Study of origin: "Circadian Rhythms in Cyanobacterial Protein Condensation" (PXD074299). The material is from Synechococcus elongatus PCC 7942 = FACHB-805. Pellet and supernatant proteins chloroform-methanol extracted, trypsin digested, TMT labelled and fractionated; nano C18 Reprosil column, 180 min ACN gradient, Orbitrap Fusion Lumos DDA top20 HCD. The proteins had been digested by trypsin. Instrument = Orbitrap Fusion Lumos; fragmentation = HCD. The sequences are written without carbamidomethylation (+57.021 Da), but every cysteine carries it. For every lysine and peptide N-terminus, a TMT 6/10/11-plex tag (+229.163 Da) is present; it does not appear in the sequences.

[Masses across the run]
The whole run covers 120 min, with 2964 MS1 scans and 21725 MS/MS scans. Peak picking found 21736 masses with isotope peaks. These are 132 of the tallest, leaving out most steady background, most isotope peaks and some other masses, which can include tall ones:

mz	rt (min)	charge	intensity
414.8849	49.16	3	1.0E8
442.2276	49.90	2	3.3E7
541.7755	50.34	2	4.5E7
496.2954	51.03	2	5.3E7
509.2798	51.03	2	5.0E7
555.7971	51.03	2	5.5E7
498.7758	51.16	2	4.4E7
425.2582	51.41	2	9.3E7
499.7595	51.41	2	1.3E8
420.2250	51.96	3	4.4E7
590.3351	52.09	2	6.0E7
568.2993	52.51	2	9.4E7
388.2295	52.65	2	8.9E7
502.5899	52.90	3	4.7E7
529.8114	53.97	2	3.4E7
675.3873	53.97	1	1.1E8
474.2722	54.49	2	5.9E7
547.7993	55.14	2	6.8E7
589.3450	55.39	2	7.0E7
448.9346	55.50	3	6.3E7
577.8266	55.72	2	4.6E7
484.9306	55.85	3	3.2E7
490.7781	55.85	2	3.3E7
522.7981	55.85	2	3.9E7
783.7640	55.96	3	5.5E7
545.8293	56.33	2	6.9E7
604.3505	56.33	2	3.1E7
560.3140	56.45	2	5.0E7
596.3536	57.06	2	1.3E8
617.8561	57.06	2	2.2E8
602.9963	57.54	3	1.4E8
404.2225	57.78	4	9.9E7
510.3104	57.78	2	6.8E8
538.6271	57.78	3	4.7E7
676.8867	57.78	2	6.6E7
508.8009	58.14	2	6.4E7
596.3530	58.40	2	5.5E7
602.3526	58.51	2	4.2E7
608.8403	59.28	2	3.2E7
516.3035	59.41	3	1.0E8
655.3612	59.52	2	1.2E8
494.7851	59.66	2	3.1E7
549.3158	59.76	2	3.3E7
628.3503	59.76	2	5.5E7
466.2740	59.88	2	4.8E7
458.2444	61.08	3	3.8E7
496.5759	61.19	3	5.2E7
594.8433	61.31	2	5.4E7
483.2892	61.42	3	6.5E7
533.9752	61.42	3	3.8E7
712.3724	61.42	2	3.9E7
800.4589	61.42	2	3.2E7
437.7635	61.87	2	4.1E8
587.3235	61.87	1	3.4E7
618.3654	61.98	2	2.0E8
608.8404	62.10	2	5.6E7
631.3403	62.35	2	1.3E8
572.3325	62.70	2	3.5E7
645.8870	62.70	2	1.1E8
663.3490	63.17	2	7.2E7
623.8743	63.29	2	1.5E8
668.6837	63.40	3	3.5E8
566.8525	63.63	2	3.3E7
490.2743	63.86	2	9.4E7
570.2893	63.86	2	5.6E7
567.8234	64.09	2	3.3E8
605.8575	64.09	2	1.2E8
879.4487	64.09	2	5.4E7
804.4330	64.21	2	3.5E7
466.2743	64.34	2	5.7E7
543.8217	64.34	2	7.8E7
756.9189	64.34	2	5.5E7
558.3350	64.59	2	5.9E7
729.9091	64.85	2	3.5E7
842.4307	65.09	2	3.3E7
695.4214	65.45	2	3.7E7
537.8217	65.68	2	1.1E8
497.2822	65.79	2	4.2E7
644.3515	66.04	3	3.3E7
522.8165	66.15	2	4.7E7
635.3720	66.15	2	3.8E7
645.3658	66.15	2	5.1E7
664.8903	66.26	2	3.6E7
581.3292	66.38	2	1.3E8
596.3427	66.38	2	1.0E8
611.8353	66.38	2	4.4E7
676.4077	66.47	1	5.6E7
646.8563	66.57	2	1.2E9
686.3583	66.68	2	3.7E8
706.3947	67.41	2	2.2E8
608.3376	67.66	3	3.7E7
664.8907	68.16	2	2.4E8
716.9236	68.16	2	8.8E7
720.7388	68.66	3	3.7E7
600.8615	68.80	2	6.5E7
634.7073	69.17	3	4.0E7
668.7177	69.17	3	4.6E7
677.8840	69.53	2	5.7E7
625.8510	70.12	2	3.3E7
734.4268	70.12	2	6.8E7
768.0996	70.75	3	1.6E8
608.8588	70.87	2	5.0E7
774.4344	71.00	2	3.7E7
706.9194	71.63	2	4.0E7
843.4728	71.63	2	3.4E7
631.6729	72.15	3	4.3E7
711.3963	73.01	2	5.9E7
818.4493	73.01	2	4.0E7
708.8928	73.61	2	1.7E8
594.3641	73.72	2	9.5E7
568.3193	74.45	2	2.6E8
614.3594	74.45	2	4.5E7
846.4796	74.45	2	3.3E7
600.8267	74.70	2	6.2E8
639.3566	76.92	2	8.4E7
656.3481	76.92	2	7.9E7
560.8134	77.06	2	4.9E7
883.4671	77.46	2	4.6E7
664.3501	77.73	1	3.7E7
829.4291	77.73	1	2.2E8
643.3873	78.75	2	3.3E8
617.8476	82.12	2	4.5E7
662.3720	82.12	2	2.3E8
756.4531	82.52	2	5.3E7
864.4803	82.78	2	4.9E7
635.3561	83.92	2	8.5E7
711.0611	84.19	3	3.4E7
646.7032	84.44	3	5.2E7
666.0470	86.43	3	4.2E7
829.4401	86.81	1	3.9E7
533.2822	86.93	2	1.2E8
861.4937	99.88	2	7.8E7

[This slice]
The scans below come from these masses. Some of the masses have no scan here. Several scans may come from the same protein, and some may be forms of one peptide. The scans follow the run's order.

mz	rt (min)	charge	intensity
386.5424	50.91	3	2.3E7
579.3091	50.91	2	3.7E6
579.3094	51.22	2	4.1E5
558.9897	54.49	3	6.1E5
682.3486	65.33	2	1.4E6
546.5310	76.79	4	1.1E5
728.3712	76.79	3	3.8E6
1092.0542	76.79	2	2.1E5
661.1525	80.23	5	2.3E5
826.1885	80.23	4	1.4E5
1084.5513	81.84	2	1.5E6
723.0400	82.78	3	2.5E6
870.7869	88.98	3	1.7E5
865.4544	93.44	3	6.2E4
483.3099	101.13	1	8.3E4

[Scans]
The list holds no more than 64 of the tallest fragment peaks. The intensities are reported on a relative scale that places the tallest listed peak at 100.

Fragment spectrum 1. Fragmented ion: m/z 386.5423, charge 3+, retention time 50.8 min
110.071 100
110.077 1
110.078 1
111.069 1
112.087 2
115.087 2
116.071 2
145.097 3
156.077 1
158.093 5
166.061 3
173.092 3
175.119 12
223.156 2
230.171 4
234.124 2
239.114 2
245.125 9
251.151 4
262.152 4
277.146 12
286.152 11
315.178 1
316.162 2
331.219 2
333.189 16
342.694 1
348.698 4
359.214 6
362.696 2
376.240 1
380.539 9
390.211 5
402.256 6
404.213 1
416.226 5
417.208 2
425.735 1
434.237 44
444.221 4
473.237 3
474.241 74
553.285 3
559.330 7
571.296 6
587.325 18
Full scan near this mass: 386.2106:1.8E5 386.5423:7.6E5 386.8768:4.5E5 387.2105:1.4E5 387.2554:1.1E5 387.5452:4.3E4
Peptide: EDLHTASR
Conf.: very high
Source protein: Dihydroorotase, multifunctional complex type (Synpcc7942_0488, Q31QZ9)
Fragment ions: 175.119 [y1] | 262.152 [y2] | 333.189 [y3] | 434.237 [y4] | 571.296 [y5] | 286.152 [y5²⁺] | 342.694 [y6²⁺] | 359.214 [b1] | 474.241 [b2] | 587.325 [b3] | 362.696 [b4²⁺] | 158.093 [y1-NH3] | 245.125 [y2-NH3] | 315.178 [y3-H2O] | 316.162 [y3-NH3] | 416.226 [y4-H2O] | 417.208 [y4-NH3] | 553.285 [y5-H2O] | 277.146 [y5-H2O²⁺] | 404.213 [b5-H2O²⁺] | 331.219 [a1] | 559.330 [a3] | 380.539 [p-H2O³⁺] | 145.097 [int. TA-CO] | 173.092 [int. TA] | 223.156 [int. LH-CO] | 239.114 [int. HT] | 251.151 [int. LH] | 110.071 [imm H] | 112.087 [imm R-NH3] | 230.171 [cleaved tag]

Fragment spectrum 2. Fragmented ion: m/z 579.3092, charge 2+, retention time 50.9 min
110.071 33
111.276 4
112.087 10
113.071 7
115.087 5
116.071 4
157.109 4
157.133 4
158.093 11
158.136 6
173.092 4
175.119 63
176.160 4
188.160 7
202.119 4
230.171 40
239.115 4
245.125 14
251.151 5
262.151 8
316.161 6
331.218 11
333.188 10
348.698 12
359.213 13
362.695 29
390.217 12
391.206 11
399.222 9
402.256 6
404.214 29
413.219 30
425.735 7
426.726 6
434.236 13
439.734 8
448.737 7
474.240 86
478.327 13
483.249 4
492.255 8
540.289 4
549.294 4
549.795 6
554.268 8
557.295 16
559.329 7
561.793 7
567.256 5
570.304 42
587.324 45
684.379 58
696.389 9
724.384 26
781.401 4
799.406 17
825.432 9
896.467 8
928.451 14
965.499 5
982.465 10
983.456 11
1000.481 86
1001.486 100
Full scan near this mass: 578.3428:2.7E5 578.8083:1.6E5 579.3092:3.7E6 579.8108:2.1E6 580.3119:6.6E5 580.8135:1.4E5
The same neutral mass as scan 1, at another charge and at about the same time. Shared peaks include that scan's b1, b2, b3, b4²⁺, y1, y2, y3 and y4.
Peptide: EDLHTASR
Conf.: very high
Source protein: Dihydroorotase, multifunctional complex type (Synpcc7942_0488, Q31QZ9)
Fragment ions: 175.119 [y1] | 262.151 [y2] | 333.188 [y3] | 434.236 [y4] | 684.379 [y6] | 799.406 [y7] | 359.213 [b1] | 474.240 [b2] | 587.324 [b3] | 724.384 [b4] | 362.695 [b4²⁺] | 825.432 [b5] | 413.219 [b5²⁺] | 896.467 [b6] | 448.737 [b6²⁺] | 492.255 [b7²⁺] | 157.109 [y1-H2O] | 158.093 [y1-NH3] | 245.125 [y2-NH3] | 316.161 [y3-NH3] | 554.268 [y5-NH3] | 781.401 [y7-H2O] | 391.206 [y7-H2O²⁺] | 404.214 [b5-H2O²⁺] | 439.734 [b6-H2O²⁺] | 483.249 [b7-H2O²⁺] | 331.218 [a1] | 559.329 [a3] | 696.389 [a4] | 570.304 [p-H2O²⁺] | 173.092 [int. TA] | 239.115 [int. HT] | 251.151 [int. LH] | 110.071 [imm H] | 112.087 [imm R-NH3] | 230.171 [cleaved tag]

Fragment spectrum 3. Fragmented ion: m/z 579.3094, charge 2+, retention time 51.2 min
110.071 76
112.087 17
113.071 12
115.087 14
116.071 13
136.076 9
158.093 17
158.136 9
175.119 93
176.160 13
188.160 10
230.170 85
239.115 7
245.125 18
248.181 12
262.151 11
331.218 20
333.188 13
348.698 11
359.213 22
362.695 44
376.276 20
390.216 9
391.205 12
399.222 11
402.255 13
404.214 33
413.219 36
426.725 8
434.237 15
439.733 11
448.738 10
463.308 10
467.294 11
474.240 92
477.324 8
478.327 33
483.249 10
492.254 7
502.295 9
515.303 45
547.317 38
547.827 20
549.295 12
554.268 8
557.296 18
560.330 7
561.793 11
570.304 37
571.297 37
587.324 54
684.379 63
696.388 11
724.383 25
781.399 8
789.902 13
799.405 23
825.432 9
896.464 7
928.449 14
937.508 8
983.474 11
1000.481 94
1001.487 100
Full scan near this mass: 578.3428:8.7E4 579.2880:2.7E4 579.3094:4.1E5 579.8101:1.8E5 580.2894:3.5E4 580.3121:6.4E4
Same precursor as scan 2 and at about the same time. Recurring here: that scan's b6²⁺, b7²⁺, y1, y2, y3, y4, y6 and y7.
Peptide: EDLHTASR
Conf.: very high
Source protein: Dihydroorotase, multifunctional complex type (Synpcc7942_0488, Q31QZ9)
Fragment ions: 175.119 [y1] | 262.151 [y2] | 333.188 [y3] | 434.237 [y4] | 571.297 [y5] | 684.379 [y6] | 799.405 [y7] | 359.213 [b1] | 474.240 [b2] | 587.324 [b3] | 724.383 [b4] | 362.695 [b4²⁺] | 825.432 [b5] | 413.219 [b5²⁺] | 896.464 [b6] | 448.738 [b6²⁺] | 492.254 [b7²⁺] | 158.093 [y1-NH3] | 245.125 [y2-NH3] | 554.268 [y5-NH3] | 781.399 [y7-H2O] | 391.205 [y7-H2O²⁺] | 404.214 [b5-H2O²⁺] | 439.733 [b6-H2O²⁺] | 483.249 [b7-H2O²⁺] | 331.218 [a1] | 696.388 [a4] | 570.304 [p-H2O²⁺] | 239.115 [int. HT] | 110.071 [imm H] | 112.087 [imm R-NH3] | 230.170 [cleaved tag]

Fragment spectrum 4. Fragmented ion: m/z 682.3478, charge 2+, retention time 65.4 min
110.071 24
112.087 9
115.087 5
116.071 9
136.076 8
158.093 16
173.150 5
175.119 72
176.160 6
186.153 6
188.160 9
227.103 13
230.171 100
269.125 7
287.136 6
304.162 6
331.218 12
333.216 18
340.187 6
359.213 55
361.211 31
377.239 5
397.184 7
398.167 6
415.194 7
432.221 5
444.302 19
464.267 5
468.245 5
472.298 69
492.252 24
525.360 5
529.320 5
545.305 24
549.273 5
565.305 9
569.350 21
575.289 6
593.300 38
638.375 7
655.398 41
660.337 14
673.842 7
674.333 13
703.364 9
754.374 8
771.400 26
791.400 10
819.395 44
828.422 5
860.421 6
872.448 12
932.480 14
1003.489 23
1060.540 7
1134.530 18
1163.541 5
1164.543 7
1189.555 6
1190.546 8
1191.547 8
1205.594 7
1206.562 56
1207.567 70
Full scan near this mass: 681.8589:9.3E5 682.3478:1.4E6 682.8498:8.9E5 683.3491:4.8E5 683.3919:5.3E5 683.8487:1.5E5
Peptide: MMTPELQER
Conf.: very high
Source protein: Glutaredoxin (Synpcc7942_1145, Q31P44)
Fragment ions: 175.119 [y1] | 304.162 [y2] | 432.221 [y3] | 545.305 [y4] | 771.400 [y6] | 872.448 [y7] | 1003.489 [y8] | 361.211 [b1] | 492.252 [b2] | 593.300 [b3] | 819.395 [b5] | 932.480 [b6] | 1060.540 [b7] | 158.093 [y1-NH3] | 287.136 [y2-NH3] | 415.194 [y3-NH3] | 754.374 [y6-NH3] | 575.289 [b3-H2O] | 333.216 [a1] | 565.305 [a3] | 791.400 [a5] | 673.842 [p-NH3²⁺] | 340.187 [int. PEL] | 468.245 [int. PELQ] | 112.087 [imm R-NH3] | 230.171 [cleaved tag]

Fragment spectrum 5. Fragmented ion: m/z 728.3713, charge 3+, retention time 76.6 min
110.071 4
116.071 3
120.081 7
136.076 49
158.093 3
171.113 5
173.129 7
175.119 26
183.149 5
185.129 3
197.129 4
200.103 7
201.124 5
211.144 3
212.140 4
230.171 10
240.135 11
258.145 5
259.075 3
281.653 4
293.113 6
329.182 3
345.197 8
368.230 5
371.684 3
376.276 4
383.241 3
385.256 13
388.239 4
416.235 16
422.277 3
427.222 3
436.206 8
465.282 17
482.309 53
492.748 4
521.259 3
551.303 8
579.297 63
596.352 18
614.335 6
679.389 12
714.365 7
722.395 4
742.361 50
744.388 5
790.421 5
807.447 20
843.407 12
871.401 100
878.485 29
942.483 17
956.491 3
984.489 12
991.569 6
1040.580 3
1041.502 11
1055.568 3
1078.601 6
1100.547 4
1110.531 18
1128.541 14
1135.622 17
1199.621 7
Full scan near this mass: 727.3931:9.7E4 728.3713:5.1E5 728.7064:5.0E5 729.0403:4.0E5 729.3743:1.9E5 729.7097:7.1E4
Peptide: DAYYEIGSLAQM(+15.99)NPPLR
Conf.: very high
Source protein: Dihydroorotase, multifunctional complex type (Synpcc7942_0488, Q31QZ9)
Fragment ions: 175.119 [y1] | 385.256 [y3] | 482.309 [y4] | 596.352 [y5] | 942.483 [y8] | 1055.568 [y9] | 1199.621 [y11] | 345.197 [b1] | 416.235 [b2] | 579.297 [b3] | 742.361 [b4] | 871.401 [b5] | 984.489 [b6] | 1041.502 [b7] | 1128.541 [b8] | 158.093 [y1-NH3] | 368.230 [y3-NH3] | 465.282 [y4-NH3] | 679.389 [y6-CH4SO] | 807.447 [y7-CH4SO] | 878.485 [y8-CH4SO] | 991.569 [y9-CH4SO] | 1078.601 [y10-CH4SO] | 1135.622 [y11-CH4SO] | 1110.531 [b8-H2O] | 388.239 [a2] | 551.303 [a3] | 714.365 [a4] | 843.407 [a5] | 956.491 [a6] | 1100.547 [a8] | 171.113 [int. IG] | 173.129 [int. SL-CO] | 183.149 [int. PL-CO] | 185.129 [int. LA] | 200.103 [int. AQ] | 201.124 [int. SL] | 211.144 [int. PL] | 240.135 [int. IGS-H2O] | 258.145 [int. IGS] | 293.113 [int. YE] | 329.182 [int. GSLA] | 136.076 [imm Y] | 230.171 [cleaved tag]

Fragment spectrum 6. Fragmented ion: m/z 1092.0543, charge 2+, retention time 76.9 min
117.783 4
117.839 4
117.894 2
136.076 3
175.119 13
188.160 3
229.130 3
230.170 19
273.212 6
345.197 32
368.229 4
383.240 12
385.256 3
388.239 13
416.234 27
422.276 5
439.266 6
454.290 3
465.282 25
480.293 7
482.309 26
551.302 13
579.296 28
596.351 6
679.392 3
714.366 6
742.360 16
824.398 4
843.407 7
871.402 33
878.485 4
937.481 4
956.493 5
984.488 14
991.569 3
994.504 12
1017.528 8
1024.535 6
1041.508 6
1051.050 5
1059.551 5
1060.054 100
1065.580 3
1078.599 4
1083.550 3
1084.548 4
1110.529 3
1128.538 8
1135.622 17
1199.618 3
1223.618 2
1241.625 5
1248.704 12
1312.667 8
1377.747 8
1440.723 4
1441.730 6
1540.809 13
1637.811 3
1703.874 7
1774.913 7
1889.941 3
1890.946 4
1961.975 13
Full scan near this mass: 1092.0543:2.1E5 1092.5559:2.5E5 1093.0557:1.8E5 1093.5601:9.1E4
Same neutral mass as scan 5, in a different charge state and at about the same time. Recurring here: scan 5's b6, b7, b8, y1, y3, y4, y5 and y11.
Peptide: DAYYEIGSLAQM(+15.99)NPPLR
Conf.: very high
Source protein: Dihydroorotase, multifunctional complex type (Synpcc7942_0488, Q31QZ9)
Fragment ions: 175.119 [y1] | 385.256 [y3] | 482.309 [y4] | 596.351 [y5] | 1199.618 [y11] | 345.197 [b1] | 416.234 [b2] | 579.296 [b3] | 742.360 [b4] | 871.402 [b5] | 984.488 [b6] | 1041.508 [b7] | 1128.538 [b8] | 1241.625 [b9] | 1312.667 [b10] | 1440.723 [b11] | 368.229 [y3-NH3] | 465.282 [y4-NH3] | 679.392 [y6-CH4SO] | 878.485 [y8-CH4SO] | 991.569 [y9-CH4SO] | 1078.599 [y10-CH4SO] | 1135.622 [y11-CH4SO] | 1248.704 [y12-CH4SO] | 1377.747 [y13-CH4SO] | 1540.809 [y14-CH4SO] | 1703.874 [y15-CH4SO] | 1774.913 [y16-CH4SO] | 1110.529 [b8-H2O] | 1223.618 [b9-H2O] | 1637.811 [b13-CH4SO] | 388.239 [a2] | 551.302 [a3] | 714.366 [a4] | 843.407 [a5] | 956.493 [a6] | 1060.054 [p-CH4SO²⁺] | 1083.550 [p-NH3²⁺] | 136.076 [imm Y] | 230.170 [cleaved tag] | 1441.730 [b11+i]

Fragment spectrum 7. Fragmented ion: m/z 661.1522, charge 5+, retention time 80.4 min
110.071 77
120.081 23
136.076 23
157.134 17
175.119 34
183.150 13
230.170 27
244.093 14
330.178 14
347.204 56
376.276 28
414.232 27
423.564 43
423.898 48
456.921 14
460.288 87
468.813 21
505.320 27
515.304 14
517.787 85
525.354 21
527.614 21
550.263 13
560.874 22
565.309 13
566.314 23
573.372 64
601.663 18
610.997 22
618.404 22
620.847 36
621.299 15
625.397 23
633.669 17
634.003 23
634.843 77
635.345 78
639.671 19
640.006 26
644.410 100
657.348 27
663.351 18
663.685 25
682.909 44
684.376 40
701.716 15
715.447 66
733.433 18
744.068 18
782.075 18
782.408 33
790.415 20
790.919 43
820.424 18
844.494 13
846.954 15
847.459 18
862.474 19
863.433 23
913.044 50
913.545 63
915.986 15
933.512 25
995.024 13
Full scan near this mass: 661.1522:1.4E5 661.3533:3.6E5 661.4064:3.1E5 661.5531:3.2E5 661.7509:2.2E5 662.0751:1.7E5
Peptide: REFMLAGPHVPDLHSAIQDNEAALLATR
Conf.: very high
Source protein: Dihydroorotase, multifunctional complex type (Synpcc7942_0488, Q31QZ9)
Fragment ions: 175.119 [y1] | 347.204 [y3] | 460.288 [y4] | 573.372 [y5] | 644.410 [y6] | 715.447 [y7] | 844.494 [y8] | 517.787 [b7²⁺] | 566.314 [b8²⁺] | 634.843 [b9²⁺] | 423.564 [b9³⁺] | 684.376 [b10²⁺] | 790.415 [b12²⁺] | 846.954 [b13²⁺] | 639.671 [b15³⁺] | 663.351 [b16³⁺] | 782.075 [b19³⁺] | 330.178 [y3-NH3] | 414.232 [y8-NH3²⁺] | 244.093 [int. QD] | 550.263 [int. PDLHS] | 621.299 [int. PDLHSA] | 110.071 [imm H] | 120.081 [imm F] | 230.170 [cleaved tag] | 423.898 [b9³⁺+i] | 635.345 [b9²⁺+i] | 640.006 [b15³⁺+i] | 663.685 [b16³⁺+i] | 782.408 [b19³⁺+i] | 847.459 [b13²⁺+i]

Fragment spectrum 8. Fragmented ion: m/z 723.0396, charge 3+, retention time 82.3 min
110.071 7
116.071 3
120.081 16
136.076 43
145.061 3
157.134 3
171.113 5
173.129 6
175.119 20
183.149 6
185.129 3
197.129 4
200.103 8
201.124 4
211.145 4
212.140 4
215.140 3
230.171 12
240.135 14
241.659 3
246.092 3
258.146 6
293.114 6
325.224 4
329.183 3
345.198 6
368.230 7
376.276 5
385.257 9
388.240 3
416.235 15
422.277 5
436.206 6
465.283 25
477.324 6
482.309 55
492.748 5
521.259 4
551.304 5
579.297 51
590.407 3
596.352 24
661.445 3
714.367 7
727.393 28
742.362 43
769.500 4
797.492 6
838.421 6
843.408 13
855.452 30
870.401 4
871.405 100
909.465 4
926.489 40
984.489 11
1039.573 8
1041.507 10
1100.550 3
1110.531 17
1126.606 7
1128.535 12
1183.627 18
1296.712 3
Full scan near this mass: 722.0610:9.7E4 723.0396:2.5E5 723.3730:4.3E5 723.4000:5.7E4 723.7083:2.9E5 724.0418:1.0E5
Against scan 5, the neutral mass is about 16.00 Da lighter. Shared peaks include that scan's b5, b6, b7, b8, y1, y3, y4 and y5. Moved by the same mass: scan 5's y8 to 926.489, y9 to 1039.573, y11 to 1183.627.
Peptide: DAYYEIGSLAQMNPPLR
Conf.: very high
Source protein: Dihydroorotase, multifunctional complex type (Synpcc7942_0488, Q31QZ9)
Fragment ions: 175.119 [y1] | 385.257 [y3] | 482.309 [y4] | 241.659 [y4²⁺] | 596.352 [y5] | 727.393 [y6] | 855.452 [y7] | 926.489 [y8] | 1039.573 [y9] | 1126.606 [y10] | 1183.627 [y11] | 1296.712 [y12] | 345.198 [b1] | 416.235 [b2] | 579.297 [b3] | 742.362 [b4] | 871.405 [b5] | 984.489 [b6] | 1041.507 [b7] | 1128.535 [b8] | 368.230 [y3-NH3] | 465.283 [y4-NH3] | 838.421 [y7-NH3] | 909.465 [y8-NH3] | 1110.531 [b8-H2O] | 388.240 [a2] | 551.304 [a3] | 714.367 [a4] | 843.408 [a5] | 1100.550 [a8] | 145.061 [int. GS] | 157.134 [int. LA-CO] | 171.113 [int. IG] | 173.129 [int. SL-CO] | 183.149 [int. PL-CO] | 185.129 [int. LA] | 200.103 [int. AQ] | 201.124 [int. SL] | 211.145 [int. PL] | 240.135 [int. IGS-H2O] | 246.092 [int. MN] | 258.146 [int. IGS] | 293.114 [int. YE] | 329.183 [int. GSLA] | 136.076 [imm Y] | 230.171 [cleaved tag]

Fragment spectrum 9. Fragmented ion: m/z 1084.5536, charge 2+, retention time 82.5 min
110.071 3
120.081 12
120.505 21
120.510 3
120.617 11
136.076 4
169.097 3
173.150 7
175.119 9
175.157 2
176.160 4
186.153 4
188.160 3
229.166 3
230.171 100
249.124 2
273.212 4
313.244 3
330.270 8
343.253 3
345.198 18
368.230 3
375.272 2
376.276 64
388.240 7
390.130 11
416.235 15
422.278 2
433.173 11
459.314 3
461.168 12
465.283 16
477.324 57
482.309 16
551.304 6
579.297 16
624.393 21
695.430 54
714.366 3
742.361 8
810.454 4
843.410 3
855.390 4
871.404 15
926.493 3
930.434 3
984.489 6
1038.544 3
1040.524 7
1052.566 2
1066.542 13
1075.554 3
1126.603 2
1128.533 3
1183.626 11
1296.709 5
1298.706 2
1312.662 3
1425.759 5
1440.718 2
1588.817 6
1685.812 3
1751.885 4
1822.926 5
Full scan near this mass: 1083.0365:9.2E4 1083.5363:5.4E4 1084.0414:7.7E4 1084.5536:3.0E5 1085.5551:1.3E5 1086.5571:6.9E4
Peptide: DAYYEIGSLAQMNPPLR at M+1
Conf.: high
Source protein: Dihydroorotase, multifunctional complex type (Synpcc7942_0488, Q31QZ9)
Fragment ions: 175.119 [y1] | 482.309 [y4] | 926.493 [y8] | 1126.603 [y10] | 1183.626 [y11] | 1296.709 [y12] | 1425.759 [y13] | 1588.817 [y14] | 1751.885 [y15] | 1822.926 [y16] | 345.198 [b1] | 416.235 [b2] | 579.297 [b3] | 742.361 [b4] | 871.404 [b5] | 984.489 [b6] | 1128.533 [b8] | 1312.662 [b10] | 1440.718 [b11] | 1685.812 [b13] | 368.230 [y3-NH3] | 465.283 [y4-NH3] | 388.240 [a2] | 551.304 [a3] | 714.366 [a4] | 843.410 [a5] | 136.076 [imm Y] | 230.171 [cleaved tag]

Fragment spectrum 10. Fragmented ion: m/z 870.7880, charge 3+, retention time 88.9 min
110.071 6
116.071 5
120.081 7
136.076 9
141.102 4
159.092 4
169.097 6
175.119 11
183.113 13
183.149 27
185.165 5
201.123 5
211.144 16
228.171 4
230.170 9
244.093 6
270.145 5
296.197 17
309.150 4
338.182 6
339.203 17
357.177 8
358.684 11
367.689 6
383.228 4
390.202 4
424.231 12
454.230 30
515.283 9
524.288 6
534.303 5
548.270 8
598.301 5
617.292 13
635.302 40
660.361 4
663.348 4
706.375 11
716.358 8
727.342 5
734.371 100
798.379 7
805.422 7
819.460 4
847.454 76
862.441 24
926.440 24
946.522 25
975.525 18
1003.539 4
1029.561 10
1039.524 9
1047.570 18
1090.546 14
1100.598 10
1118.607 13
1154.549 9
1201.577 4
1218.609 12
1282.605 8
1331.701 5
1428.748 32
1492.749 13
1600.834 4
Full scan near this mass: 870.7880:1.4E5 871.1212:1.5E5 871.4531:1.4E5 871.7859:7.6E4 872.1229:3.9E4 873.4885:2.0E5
Peptide: CSASVLVTAPLQDLGAAELM(+15.99)YR
Conf.: very high
Source protein: Transcriptional regulator, GntR family (Synpcc7942_0090, Q31S47)
Fragment ions: 175.119 [y1] | 338.182 [y2] | 598.301 [y4] | 727.342 [y5] | 798.379 [y6] | 926.440 [y8] | 1039.524 [y9] | 1154.549 [y10] | 1282.605 [y11] | 1492.749 [y13] | 390.202 [b1] | 548.270 [b3] | 635.302 [b4] | 734.371 [b5] | 847.454 [b6] | 946.522 [b7] | 1047.570 [b8] | 1118.607 [b9] | 534.303 [y4-CH4SO] | 663.348 [y5-CH4SO] | 805.422 [y7-CH4SO] | 862.441 [y8-CH4SO] | 975.525 [y9-CH4SO] | 1090.546 [y10-CH4SO] | 1218.609 [y11-CH4SO] | 1331.701 [y12-CH4SO] | 1428.748 [y13-CH4SO] | 1600.834 [y15-CH4SO] | 617.292 [b4-H2O] | 716.358 [b5-H2O] | 1029.561 [b8-H2O] | 1100.598 [b9-H2O] | 706.375 [a5] | 819.460 [a6] | 141.102 [int. AP-CO] | 169.097 [int. AP] | 183.113 [int. VT-H2O] | 183.149 [int. PL-CO] | 201.123 [int. VT] | 211.144 [int. PL] | 244.093 [int. QD] | 270.145 [int. TAP] | 339.203 [int. PLQ] | 357.177 [int. LQD] | 383.228 [int. TAPL] | 454.230 [int. PLQD] | 136.076 [imm Y] | 230.170 [cleaved tag]

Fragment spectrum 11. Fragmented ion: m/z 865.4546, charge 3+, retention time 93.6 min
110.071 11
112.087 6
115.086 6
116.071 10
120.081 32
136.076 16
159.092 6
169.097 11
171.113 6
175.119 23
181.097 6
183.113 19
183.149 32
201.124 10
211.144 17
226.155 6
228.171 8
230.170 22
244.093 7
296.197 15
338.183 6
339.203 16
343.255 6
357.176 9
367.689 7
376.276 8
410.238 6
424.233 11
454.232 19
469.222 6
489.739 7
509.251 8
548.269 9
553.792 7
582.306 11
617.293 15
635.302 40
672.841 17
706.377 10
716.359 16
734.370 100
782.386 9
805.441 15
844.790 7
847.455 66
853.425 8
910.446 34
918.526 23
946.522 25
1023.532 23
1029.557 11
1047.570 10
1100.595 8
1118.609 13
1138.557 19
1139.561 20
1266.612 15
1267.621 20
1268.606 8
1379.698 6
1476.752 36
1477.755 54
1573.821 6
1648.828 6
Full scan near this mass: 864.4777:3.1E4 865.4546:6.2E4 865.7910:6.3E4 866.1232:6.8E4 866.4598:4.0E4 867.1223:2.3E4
Relative to scan 10, the neutral mass is about 16.00 Da lighter. The peaks in common include that scan's b4, b5, b6, b7, b8, b9, y1 and y2. Shifted by that mass: scan 10's y4 to 582.306, y6 to 782.386, y8 to 910.446, y9 to 1023.532, y10 to 1138.557.
Peptide: CSASVLVTAPLQDLGAAELMYR
Conf.: very high
Source protein: Transcriptional regulator, GntR family (Synpcc7942_0090, Q31S47)
Fragment ions: 175.119 [y1] | 338.183 [y2] | 469.222 [y3] | 582.306 [y4] | 782.386 [y6] | 853.425 [y7] | 910.446 [y8] | 1023.532 [y9] | 1138.557 [y10] | 1266.612 [y11] | 1379.698 [y12] | 1476.752 [y13] | 1648.828 [y15] | 548.269 [b3] | 635.302 [b4] | 734.370 [b5] | 847.455 [b6] | 946.522 [b7] | 1047.570 [b8] | 1118.609 [b9] | 617.293 [b4-H2O] | 716.359 [b5-H2O] | 1029.557 [b8-H2O] | 1100.595 [b9-H2O] | 706.377 [a5] | 918.526 [a7] | 169.097 [int. AP] | 171.113 [int. LG] | 183.113 [int. VT-H2O] | 183.149 [int. PL-CO] | 201.124 [int. VT] | 211.144 [int. PL] | 244.093 [int. QD] | 339.203 [int. PLQ] | 357.176 [int. LQD] | 410.238 [int. APLQ] | 454.232 [int. PLQD] | 112.087 [imm R-NH3] | 136.076 [imm Y] | 230.170 [cleaved tag] | 1139.561 [y10+i] | 1267.621 [y11+i] | 1268.606 [y11+2i] | 1477.755 [y13+i]

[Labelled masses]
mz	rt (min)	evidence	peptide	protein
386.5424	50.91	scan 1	EDLHTASR	Dihydroorotase, multifunctional complex type (Q31QZ9)
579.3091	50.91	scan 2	EDLHTASR	Dihydroorotase, multifunctional complex type (Q31QZ9)
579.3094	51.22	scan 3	EDLHTASR	Dihydroorotase, multifunctional complex type (Q31QZ9)
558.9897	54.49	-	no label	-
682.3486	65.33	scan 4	MMTPELQER	Glutaredoxin (Q31P44)
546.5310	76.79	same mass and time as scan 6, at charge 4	DAYYEIGSLAQM(+15.99)NPPLR	Dihydroorotase, multifunctional complex type (Q31QZ9)
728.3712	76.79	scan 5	DAYYEIGSLAQM(+15.99)NPPLR	Dihydroorotase, multifunctional complex type (Q31QZ9)
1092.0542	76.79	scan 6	DAYYEIGSLAQM(+15.99)NPPLR	Dihydroorotase, multifunctional complex type (Q31QZ9)
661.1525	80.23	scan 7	REFMLAGPHVPDLHSAIQDNEAALLATR	Dihydroorotase, multifunctional complex type (Q31QZ9)
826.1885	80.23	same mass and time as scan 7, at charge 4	REFMLAGPHVPDLHSAIQDNEAALLATR	Dihydroorotase, multifunctional complex type (Q31QZ9)
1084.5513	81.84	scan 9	DAYYEIGSLAQMNPPLR at M+1	Dihydroorotase, multifunctional complex type (Q31QZ9)
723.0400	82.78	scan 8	DAYYEIGSLAQMNPPLR	Dihydroorotase, multifunctional complex type (Q31QZ9)
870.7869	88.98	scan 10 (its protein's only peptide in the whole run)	CSASVLVTAPLQDLGAAELM(+15.99)YR	Transcriptional regulator, GntR family (Q31S47) (rests on one peptide)
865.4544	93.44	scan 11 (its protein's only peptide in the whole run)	CSASVLVTAPLQDLGAAELMYR	Transcriptional regulator, GntR family (Q31S47) (rests on one peptide)
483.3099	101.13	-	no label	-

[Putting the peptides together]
- Scans 1, 2, 3, 5, 6, 7, 8 and 9: 3 peptides of Dihydroorotase, multifunctional complex type (Synpcc7942_0488, Q31QZ9). These scans cover residues 74-81, 189-216 and 265-281 of its 442 residues.